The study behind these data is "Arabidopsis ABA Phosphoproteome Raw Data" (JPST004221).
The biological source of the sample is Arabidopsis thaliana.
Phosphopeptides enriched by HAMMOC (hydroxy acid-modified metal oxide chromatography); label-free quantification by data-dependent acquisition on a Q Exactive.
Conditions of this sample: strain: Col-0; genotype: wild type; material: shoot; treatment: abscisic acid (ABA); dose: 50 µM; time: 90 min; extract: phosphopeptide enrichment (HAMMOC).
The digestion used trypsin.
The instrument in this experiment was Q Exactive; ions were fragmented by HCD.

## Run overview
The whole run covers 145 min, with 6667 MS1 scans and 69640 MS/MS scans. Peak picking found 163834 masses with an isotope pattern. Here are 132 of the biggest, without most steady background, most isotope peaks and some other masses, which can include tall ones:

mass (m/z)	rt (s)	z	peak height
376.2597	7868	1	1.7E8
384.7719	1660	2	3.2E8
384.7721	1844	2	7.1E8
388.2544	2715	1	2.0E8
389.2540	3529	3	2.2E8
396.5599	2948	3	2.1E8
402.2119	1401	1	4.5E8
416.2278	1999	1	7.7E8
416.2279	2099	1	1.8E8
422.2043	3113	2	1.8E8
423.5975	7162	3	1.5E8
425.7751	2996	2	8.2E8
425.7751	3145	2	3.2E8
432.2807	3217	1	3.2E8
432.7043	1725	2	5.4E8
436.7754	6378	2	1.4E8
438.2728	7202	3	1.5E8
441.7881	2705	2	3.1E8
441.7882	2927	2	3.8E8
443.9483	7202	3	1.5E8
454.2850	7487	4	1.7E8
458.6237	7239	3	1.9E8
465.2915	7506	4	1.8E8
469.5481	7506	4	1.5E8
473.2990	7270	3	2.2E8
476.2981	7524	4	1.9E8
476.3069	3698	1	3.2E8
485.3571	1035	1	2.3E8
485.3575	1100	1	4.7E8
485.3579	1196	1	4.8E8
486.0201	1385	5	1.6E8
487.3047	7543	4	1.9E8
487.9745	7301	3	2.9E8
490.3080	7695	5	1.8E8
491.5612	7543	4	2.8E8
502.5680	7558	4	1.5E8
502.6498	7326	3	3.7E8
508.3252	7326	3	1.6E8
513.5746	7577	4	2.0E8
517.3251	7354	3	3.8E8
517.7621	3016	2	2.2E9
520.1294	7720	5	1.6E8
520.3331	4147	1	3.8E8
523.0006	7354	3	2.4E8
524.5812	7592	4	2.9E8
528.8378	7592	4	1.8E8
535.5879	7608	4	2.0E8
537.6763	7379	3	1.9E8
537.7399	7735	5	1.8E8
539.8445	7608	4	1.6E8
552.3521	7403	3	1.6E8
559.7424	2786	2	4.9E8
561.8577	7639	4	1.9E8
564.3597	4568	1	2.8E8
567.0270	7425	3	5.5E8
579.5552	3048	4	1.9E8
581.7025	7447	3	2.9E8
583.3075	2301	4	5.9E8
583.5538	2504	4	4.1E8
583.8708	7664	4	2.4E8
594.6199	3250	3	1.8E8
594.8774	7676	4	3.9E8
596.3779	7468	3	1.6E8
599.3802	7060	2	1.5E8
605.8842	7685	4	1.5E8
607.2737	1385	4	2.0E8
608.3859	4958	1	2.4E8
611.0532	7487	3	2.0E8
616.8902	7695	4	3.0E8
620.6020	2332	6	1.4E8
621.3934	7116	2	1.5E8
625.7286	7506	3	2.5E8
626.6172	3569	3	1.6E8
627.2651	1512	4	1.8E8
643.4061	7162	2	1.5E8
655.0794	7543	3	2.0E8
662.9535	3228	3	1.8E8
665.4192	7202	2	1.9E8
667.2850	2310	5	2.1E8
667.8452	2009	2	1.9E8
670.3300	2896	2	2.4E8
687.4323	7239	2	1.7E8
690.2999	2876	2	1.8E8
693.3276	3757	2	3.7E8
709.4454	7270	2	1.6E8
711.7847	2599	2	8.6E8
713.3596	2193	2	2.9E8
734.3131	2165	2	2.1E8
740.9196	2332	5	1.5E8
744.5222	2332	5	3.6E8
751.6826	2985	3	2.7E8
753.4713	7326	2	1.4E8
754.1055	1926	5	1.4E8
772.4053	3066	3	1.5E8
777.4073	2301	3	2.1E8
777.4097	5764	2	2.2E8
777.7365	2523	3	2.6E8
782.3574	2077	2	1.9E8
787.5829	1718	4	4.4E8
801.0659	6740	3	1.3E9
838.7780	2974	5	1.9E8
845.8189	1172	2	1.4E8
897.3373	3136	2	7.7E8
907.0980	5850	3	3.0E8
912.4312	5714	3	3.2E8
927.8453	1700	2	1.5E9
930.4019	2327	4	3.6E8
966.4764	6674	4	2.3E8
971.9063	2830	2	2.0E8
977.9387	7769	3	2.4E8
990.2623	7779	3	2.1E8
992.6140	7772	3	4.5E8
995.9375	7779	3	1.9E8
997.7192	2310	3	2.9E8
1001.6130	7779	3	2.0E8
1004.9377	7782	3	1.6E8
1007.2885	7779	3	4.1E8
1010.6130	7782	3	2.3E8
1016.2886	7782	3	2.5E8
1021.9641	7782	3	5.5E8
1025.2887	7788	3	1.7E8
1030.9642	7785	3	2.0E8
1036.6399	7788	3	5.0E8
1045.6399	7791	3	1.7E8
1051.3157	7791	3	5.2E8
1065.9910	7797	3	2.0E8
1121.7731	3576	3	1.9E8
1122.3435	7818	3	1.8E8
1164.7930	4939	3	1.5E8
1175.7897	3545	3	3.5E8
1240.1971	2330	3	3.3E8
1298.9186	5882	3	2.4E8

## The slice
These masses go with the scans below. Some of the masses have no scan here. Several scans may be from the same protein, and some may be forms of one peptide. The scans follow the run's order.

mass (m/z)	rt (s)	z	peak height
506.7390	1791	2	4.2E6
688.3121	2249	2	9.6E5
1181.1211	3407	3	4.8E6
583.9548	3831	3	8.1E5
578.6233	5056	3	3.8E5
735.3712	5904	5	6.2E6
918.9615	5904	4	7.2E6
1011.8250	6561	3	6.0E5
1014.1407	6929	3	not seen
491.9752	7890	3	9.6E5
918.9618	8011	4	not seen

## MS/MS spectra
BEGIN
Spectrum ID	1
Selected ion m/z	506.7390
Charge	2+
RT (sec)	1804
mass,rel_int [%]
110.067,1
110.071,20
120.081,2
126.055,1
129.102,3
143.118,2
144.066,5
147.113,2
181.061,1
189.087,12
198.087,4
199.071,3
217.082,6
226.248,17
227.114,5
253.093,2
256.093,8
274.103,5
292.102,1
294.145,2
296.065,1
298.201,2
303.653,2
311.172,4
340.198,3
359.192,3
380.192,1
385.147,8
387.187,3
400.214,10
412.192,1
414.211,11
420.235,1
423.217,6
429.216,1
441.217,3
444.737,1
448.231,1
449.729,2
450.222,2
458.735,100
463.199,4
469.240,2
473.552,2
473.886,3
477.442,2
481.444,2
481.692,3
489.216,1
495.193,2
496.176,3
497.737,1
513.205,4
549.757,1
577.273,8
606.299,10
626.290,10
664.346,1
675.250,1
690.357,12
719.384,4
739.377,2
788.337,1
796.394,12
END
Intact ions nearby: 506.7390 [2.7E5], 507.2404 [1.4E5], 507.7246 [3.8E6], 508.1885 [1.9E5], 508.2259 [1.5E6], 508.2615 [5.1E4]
Assignment: DTGLLQHDN
Certainty: secure
From: Cytosolic sulfotransferase 16 (SOT16, Q9C9D0)
Fragment ions:
110.071 imm. H
189.087 a2
199.071 b2-H2O
217.082 b2
256.093 b3-H2O
274.103 b3
359.192 a4
385.147 y3
387.187 b4
495.193 y4-H2O
496.176 y4-NH3
497.737 prec-H2O(2+)
513.205 y4
626.290 y5
739.377 y6
796.394 y7

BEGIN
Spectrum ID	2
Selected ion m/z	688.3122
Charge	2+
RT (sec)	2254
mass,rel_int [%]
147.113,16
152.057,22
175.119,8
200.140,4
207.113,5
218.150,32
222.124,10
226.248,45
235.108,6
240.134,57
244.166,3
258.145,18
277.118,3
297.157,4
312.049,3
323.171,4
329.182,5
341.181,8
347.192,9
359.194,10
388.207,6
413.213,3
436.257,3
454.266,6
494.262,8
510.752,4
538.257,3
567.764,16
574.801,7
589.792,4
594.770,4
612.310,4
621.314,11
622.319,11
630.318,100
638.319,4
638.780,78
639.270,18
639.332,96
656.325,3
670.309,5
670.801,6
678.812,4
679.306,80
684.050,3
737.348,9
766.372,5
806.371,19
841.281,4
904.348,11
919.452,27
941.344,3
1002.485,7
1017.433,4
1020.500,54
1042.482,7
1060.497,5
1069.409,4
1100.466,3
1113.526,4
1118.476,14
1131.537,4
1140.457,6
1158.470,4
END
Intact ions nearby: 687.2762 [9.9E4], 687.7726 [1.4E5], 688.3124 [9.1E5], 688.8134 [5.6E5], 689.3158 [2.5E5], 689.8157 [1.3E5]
Assignment: EKTLS[Phospho]DQFEAK
Certainty: secure
From: Large ribosomal subunit protein eL19x (RPL19A, Q9SRX2) (or a close relative)
Fragment ions:
147.113 y1
200.140 y2-H2O
218.150 y2
240.134 b2-H2O
258.145 b2
277.118 internal FE
329.182 y3-H2O
341.181 b3-H2O
347.192 y3
359.194 b3
454.266 b4-H2O
494.262 y4
510.752 y9-H3PO4(2+)
574.801 y10-H3PO4(2+)
622.319 y5
639.270 b5
656.325 b6-H3PO4
679.306 prec-H2O(2+)
737.348 y6
806.371 y7-H3PO4
904.348 y7
919.452 y8-H3PO4
1017.433 y8
1020.500 y9-H3PO4
1060.497 b9-H3PO4
1100.466 y9-H2O
1118.476 y9
1131.537 b10-H3PO4
1140.457 b9-H2O
1158.470 b9

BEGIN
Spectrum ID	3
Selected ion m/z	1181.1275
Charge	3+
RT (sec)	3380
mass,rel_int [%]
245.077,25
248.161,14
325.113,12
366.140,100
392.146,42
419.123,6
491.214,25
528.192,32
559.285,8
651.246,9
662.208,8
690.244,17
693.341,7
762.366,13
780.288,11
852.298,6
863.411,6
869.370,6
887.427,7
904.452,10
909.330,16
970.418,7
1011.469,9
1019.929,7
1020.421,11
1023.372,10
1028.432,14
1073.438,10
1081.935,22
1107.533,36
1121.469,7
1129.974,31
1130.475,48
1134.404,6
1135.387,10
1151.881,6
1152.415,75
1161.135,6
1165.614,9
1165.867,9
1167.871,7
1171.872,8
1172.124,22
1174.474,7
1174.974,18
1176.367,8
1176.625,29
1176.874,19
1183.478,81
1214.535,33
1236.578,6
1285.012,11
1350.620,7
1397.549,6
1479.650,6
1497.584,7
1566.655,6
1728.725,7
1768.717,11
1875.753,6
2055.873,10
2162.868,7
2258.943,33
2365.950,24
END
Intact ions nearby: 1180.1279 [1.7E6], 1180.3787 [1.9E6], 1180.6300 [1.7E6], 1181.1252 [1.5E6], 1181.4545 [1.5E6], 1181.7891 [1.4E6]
Assignment: unidentified

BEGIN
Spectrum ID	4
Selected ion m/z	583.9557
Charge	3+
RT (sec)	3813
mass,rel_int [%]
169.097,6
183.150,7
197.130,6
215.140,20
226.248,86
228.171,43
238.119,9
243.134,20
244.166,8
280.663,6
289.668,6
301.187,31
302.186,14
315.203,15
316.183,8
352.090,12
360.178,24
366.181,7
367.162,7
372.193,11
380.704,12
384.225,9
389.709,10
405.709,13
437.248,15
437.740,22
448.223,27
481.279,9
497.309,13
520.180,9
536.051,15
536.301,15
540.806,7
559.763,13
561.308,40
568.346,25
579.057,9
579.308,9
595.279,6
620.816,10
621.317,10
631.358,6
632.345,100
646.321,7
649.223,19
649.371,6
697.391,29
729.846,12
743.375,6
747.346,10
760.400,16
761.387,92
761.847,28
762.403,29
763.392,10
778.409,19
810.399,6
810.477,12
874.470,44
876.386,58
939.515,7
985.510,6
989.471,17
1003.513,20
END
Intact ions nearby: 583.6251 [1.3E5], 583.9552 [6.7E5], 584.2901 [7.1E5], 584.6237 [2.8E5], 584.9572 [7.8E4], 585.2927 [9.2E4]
Assignment: VKPSS[Phospho]PAELEALM[Oxidation]GPK
Certainty: probable
From: Glycine cleavage system H protein 3, mitochondrial (GDH3, Q9LQL0)
Fragment ions:
169.097 internal PA
215.140 internal EL-CO
228.171 b2
243.134 internal EL
244.166 y2
289.668 b6-H3PO4(2+)
301.187 y3
352.090 internal PSS[Phospho]
372.193 y7-H2O(2+)
384.225 y4-CH4SO
389.709 b8-H3PO4(2+)
437.740 y8(2+)
448.223 y4
481.279 b5-H3PO4
497.309 y5-CH4SO
520.180 internal PSS[Phospho]PA
559.763 b10(2+)
561.308 y5
568.346 y6-CH4SO
595.279 b11(2+)
620.816 y12-H3PO4(2+)
621.317 y12-H3PO4(2+) iso1
632.345 y6
649.223 internal PSS[Phospho]PAE
649.371 b7-H3PO4
697.391 y7-CH4SO
729.846 y14-CH4SO(2+)
743.375 y7-H2O
747.346 b7
761.387 y7
761.847 y14(2+)
778.409 b8-H3PO4
810.477 y8-CH4SO
874.470 y8
876.386 b8
939.515 y9-CH4SO
985.510 y9-H2O
989.471 b9
1003.513 y9

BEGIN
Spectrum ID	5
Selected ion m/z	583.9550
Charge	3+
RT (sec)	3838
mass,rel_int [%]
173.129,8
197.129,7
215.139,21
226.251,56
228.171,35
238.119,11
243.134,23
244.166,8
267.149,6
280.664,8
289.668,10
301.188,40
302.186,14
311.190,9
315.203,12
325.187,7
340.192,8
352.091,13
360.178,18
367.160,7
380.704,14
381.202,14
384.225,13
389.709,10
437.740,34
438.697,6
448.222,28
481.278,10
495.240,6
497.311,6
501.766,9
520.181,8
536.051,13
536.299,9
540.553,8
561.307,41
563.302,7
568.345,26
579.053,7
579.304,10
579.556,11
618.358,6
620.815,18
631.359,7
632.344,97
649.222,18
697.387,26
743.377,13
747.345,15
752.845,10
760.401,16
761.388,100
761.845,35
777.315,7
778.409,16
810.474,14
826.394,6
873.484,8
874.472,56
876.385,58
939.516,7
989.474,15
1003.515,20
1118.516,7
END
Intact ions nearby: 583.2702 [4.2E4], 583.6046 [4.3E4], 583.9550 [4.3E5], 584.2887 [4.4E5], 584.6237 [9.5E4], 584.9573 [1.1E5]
The same precursor as scan 4 and at about the same time. Shared peaks include scan 4's y4, y5, y6, y7, y8, y8(2+), y9 and y14(2+).
Assignment: VKPSS[Phospho]PAELEALM[Oxidation]GPK
Certainty: probable
From: Glycine cleavage system H protein 3, mitochondrial (GDH3, Q9LQL0)
Fragment ions:
215.139 internal EL-CO
228.171 b2
243.134 internal EL
244.166 y2
289.668 b6-H3PO4(2+)
301.188 y3
325.187 b7-H3PO4(2+)
352.091 internal PSS[Phospho]
384.225 y4-CH4SO
389.709 b8-H3PO4(2+)
437.740 y8(2+)
438.697 b8(2+)
448.222 y4
481.278 b5-H3PO4
495.240 b9(2+)
497.311 y5-CH4SO
520.181 internal PSS[Phospho]PA
561.307 y5
568.345 y6-CH4SO
620.815 y12-H3PO4(2+)
632.344 y6
649.222 internal PSS[Phospho]PAE
697.387 y7-CH4SO
743.377 y7-H2O
747.345 b7
752.845 y14-H2O(2+)
761.388 y7
761.845 y14(2+)
778.409 b8-H3PO4
810.474 y8-CH4SO
874.472 y8
876.385 b8
939.516 y9-CH4SO
989.474 b9
1003.515 y9
1118.516 b10

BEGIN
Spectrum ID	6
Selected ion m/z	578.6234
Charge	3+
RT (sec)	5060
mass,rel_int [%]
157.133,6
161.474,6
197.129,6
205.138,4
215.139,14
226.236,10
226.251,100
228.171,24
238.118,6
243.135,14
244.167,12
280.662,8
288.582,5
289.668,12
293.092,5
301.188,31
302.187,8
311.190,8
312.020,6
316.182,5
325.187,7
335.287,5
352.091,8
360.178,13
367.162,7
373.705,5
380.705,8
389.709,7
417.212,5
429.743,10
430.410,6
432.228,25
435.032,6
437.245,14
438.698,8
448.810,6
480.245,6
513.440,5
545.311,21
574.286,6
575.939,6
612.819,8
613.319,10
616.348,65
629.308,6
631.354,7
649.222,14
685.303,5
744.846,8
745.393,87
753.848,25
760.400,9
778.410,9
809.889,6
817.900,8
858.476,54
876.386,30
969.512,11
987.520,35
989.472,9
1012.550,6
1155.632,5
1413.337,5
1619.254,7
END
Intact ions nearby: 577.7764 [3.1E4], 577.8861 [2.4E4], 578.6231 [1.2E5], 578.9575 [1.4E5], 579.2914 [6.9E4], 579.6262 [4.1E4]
Relative to scan 5, the neutral mass is about 15.99 Da lighter. The peaks in common include scan 5's b2, b8, b8(2+), b9, y2 and y3. Moved by the same mass: that scan's y4 to 432.228, y5 to 545.311, y6 to 616.348, y7 to 745.393, y8 to 858.476.
Assignment: VKPSS[Phospho]PAELEALMGPK
Certainty: probable
From: Glycine cleavage system H protein 3, mitochondrial (GDH3, Q9LQL0)
Fragment ions:
215.139 internal EL-CO
228.171 b2
243.135 internal EL
244.167 y2
289.668 b6-H3PO4(2+)
301.188 y3
325.187 b7-H3PO4(2+)
352.091 internal PSS[Phospho]
389.709 b8-H3PO4(2+)
429.743 y8(2+)
432.228 y4
438.698 b8(2+)
545.311 y5
612.819 y12-H3PO4(2+)
613.319 y12-H3PO4(2+) iso1
616.348 y6
649.222 internal PSS[Phospho]PAE
744.846 y14-H2O(2+)
745.393 y7
753.848 y14(2+)
778.410 b8-H3PO4
817.900 y15(2+)
858.476 y8
876.386 b8
969.512 y9-H2O
987.520 y9
989.472 b9

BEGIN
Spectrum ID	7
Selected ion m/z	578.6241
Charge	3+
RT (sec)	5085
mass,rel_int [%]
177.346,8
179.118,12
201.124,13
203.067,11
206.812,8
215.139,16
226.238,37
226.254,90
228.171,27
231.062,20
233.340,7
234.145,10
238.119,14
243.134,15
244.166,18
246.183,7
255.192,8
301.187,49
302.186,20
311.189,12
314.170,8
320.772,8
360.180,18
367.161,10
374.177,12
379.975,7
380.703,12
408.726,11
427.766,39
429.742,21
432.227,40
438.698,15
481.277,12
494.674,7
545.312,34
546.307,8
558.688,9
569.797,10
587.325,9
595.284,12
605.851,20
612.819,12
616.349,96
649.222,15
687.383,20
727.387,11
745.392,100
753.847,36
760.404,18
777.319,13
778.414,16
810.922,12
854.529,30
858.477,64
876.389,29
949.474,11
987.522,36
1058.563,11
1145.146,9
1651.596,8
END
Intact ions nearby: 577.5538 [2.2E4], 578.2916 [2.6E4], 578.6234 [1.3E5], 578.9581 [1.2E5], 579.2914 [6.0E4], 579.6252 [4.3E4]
Same precursor as scan 6 and at about the same time. Recurring here: scan 6's y4, y5, y6, y7, y8, y8(2+), y9 and y14(2+).
Assignment: VKPSS[Phospho]PAELEALMGPK
Certainty: probable
From: Glycine cleavage system H protein 3, mitochondrial (GDH3, Q9LQL0)
Fragment ions:
215.139 internal EL-CO
228.171 b2
243.134 internal EL
244.166 y2
301.187 y3
314.170 internal AEL
374.177 b7(2+)
429.742 y8(2+)
432.227 y4
438.698 b8(2+)
481.277 b5-H3PO4
545.312 y5
569.797 y11-NH3(2+)
595.284 b11(2+)
612.819 y12-H3PO4(2+)
616.349 y6
649.222 internal PSS[Phospho]PAE
727.387 y7-H2O
745.392 y7
753.847 y14(2+)
778.414 b8-H3PO4
858.477 y8
876.389 b8
987.522 y9
1058.563 y10

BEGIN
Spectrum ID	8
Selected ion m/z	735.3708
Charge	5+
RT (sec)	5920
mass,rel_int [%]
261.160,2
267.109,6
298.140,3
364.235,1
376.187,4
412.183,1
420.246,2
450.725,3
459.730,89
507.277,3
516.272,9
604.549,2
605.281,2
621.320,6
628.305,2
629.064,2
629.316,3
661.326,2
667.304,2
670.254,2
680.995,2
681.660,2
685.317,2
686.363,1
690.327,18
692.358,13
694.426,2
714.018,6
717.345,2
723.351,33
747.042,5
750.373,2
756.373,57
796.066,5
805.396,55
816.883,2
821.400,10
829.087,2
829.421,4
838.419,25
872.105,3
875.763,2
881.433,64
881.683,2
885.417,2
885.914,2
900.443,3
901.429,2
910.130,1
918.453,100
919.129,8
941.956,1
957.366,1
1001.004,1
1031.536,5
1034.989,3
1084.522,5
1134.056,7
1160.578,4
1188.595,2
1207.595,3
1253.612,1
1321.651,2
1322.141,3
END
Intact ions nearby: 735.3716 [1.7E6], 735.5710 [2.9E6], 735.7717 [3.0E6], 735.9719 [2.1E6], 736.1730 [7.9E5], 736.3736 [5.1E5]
Assignment: HEGSVATIGITDHAQDHLGEVVFVELPEANSSVSK
Certainty: probable
From: Glycine cleavage system H protein 3, mitochondrial (GDH3, Q9LQL0)
Fragment ions:
267.109 b2
298.140 internal PEA
376.187 internal FVE
412.183 internal PEAN
420.246 y4
450.725 y9-H2O(2+)
459.730 y9(2+)
507.277 y5
516.272 y10(2+)
621.320 y6
628.305 b18(3+)
690.327 b20(3+)
692.358 y7
723.351 b21(3+)
756.373 b22(3+)
805.396 b23(3+)
816.883 b16(2+)
821.400 y8
838.419 b24(3+)
881.433 b25(3+)
885.417 b17(2+)
885.914 b17(2+) iso1
900.443 y9-H2O
901.429 y9-NH3
918.453 y9
919.129 b26(3+)
941.956 b18(2+)
1031.536 y10
1034.989 b20(2+)
1084.522 b21(2+)
1134.056 b22(2+)
1160.578 y11
1207.595 b23(2+)
1321.651 b25(2+)

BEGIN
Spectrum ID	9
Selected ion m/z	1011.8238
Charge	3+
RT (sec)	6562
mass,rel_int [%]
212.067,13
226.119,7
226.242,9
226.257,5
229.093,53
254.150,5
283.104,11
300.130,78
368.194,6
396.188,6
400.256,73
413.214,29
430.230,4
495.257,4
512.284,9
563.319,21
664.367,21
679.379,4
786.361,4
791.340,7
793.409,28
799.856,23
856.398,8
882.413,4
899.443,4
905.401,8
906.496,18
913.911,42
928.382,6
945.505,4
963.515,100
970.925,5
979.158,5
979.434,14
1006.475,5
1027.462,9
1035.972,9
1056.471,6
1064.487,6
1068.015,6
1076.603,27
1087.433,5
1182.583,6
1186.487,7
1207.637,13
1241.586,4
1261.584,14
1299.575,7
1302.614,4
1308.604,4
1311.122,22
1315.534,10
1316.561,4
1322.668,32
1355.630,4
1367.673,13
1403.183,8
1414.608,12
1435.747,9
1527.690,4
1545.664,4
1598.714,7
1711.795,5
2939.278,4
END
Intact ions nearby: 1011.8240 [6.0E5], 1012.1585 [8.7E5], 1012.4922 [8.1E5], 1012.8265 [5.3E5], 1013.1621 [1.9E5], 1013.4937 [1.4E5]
Assignment: NNAIVC[Carbamidomethyl]NIGHFDNEIDMLGLETYPGVK
Certainty: secure
From: Adenosylhomocysteinase 1 (SAHH1, O23255) (or a close relative)
Fragment ions:
212.067 b2-NH3
229.093 b2
254.150 internal PGV
283.104 b3-NH3
300.130 b3
396.188 b4-NH3
400.256 y4
413.214 b4
495.257 b5-NH3
512.284 b5
563.319 y5
664.367 y6
786.361 b7
791.340 b14-NH3(2+)
793.409 y7
799.856 b14(2+)
856.398 b15(2+)
882.413 b8-NH3
899.443 b8
905.401 b16-NH3(2+)
906.496 y8
913.911 b16(2+)
945.505 y9-H2O
963.515 y9
970.925 b17-NH3(2+)
979.434 b17(2+)
1027.462 b18-NH3(2+)
1035.972 b18(2+)
1064.487 b19(2+)
1068.015 y19(2+)
1076.603 y10
1207.637 y11
1261.584 y22(2+)
1302.614 y23-NH3(2+)
1308.604 b23-H2O(2+)
1311.122 y23(2+)
1322.668 y12
1355.630 b12
1367.673 y24(2+)
1403.183 y25(2+)
1435.747 y13
1598.714 b14
1711.795 b15

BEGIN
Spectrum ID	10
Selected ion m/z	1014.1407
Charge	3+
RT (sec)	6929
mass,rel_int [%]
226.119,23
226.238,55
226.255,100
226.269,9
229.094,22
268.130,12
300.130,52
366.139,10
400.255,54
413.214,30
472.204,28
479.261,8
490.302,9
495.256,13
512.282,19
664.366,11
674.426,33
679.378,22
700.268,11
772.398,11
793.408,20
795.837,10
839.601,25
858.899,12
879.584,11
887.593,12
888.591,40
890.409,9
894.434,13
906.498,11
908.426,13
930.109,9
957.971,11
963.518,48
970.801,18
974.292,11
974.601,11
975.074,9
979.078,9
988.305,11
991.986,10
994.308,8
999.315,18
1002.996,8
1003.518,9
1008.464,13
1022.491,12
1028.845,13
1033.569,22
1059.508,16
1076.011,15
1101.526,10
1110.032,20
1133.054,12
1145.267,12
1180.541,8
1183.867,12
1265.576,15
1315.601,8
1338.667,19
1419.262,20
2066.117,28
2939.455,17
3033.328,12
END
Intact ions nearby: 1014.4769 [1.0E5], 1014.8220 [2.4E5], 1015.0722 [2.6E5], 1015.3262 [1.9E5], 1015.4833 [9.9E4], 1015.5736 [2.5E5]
Assignment: NNAIVC[Trioxidation]NIGHFDNEIDM[Oxidation]LGLETYPGVK
Certainty: uncertain
From: Adenosylhomocysteinase 1 (SAHH1, O23255) (or a close relative), if the peptide is right
Fragment ions:
229.094 b2
300.130 b3
400.255 y4
413.214 b4
472.204 internal DNEI
495.256 b5-NH3
512.282 b5
664.366 y6
793.408 y7
890.409 b8
906.498 y8
963.518 y9
1008.464 prec-NH3(3+)
1076.011 y19(2+)
1338.667 y12

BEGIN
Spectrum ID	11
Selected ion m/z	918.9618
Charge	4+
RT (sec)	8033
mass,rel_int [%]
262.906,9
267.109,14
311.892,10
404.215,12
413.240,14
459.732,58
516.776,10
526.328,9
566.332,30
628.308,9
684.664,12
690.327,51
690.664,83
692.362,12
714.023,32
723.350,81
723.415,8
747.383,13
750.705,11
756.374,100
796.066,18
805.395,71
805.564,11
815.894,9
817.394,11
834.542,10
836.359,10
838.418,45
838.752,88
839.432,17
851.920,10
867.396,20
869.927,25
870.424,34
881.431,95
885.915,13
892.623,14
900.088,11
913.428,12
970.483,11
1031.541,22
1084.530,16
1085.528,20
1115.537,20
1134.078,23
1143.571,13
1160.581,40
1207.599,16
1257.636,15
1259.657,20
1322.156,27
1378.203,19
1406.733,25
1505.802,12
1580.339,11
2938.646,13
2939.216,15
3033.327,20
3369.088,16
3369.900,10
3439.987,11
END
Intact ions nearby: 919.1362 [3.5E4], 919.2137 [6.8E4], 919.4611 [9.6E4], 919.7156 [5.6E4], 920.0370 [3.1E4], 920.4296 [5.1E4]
The same neutral mass as scan 8, at another charge, but 35 min later. The peaks in common include that scan's b23(2+), b23(3+), b24(3+), b25(3+), y7, y9(2+), y10 and y11.
Assignment: HEGSVATIGITDHAQDHLGEVVFVELPEANSSVSK
Certainty: probable
From: Glycine cleavage system H protein 3, mitochondrial (GDH3, Q9LQL0)
Fragment ions:
267.109 b2
459.732 y9(2+)
628.308 b18(3+)
690.327 b20(3+)
690.664 b20(3+) iso1
692.362 y7
723.350 b21(3+)
756.374 b22(3+)
805.395 b23(3+)
838.418 b24(3+)
838.752 b24(3+) iso1
881.431 b25(3+)
970.483 b19(2+)
1031.541 y10
1084.530 b21(2+)
1134.078 b22(2+)
1143.571 y11-NH3
1160.581 y11
1207.599 b23(2+)
1259.657 y12
1378.203 b26(2+)
1406.733 y13
1505.802 y14

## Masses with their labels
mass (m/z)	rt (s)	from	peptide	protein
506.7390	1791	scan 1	DTGLLQHDN	SOT16
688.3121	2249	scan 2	EKTLS[Phospho]DQFEAK	RPL19A (or a close relative)
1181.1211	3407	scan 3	no label	-
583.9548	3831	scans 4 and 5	VKPSS[Phospho]PAELEALM[Oxidation]GPK	GDH3
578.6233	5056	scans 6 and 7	VKPSS[Phospho]PAELEALMGPK	GDH3
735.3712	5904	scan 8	HEGSVATIGITDHAQDHLGEVVFVELPEANSSVSK	GDH3
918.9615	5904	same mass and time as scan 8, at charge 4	HEGSVATIGITDHAQDHLGEVVFVELPEANSSVSK	GDH3
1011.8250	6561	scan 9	NNAIVC[Carbamidomethyl]NIGHFDNEIDMLGLETYPGVK	SAHH1 (or a close relative)
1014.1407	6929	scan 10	NNAIVC[Trioxidation]NIGHFDNEIDM[Oxidation]LGLETYPGVK (only a guess)	SAHH1 (or a close relative), if the peptide is right
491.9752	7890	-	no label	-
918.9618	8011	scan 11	HEGSVATIGITDHAQDHLGEVVFVELPEANSSVSK	GDH3

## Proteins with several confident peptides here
- Scans 4, 5, 6, 7, 8 and 11: 2 peptides of Glycine cleavage system H protein 3, mitochondrial (GDH3, Q9LQL0). These scans cover residues 53-87 and 138-153 of its 166 residues.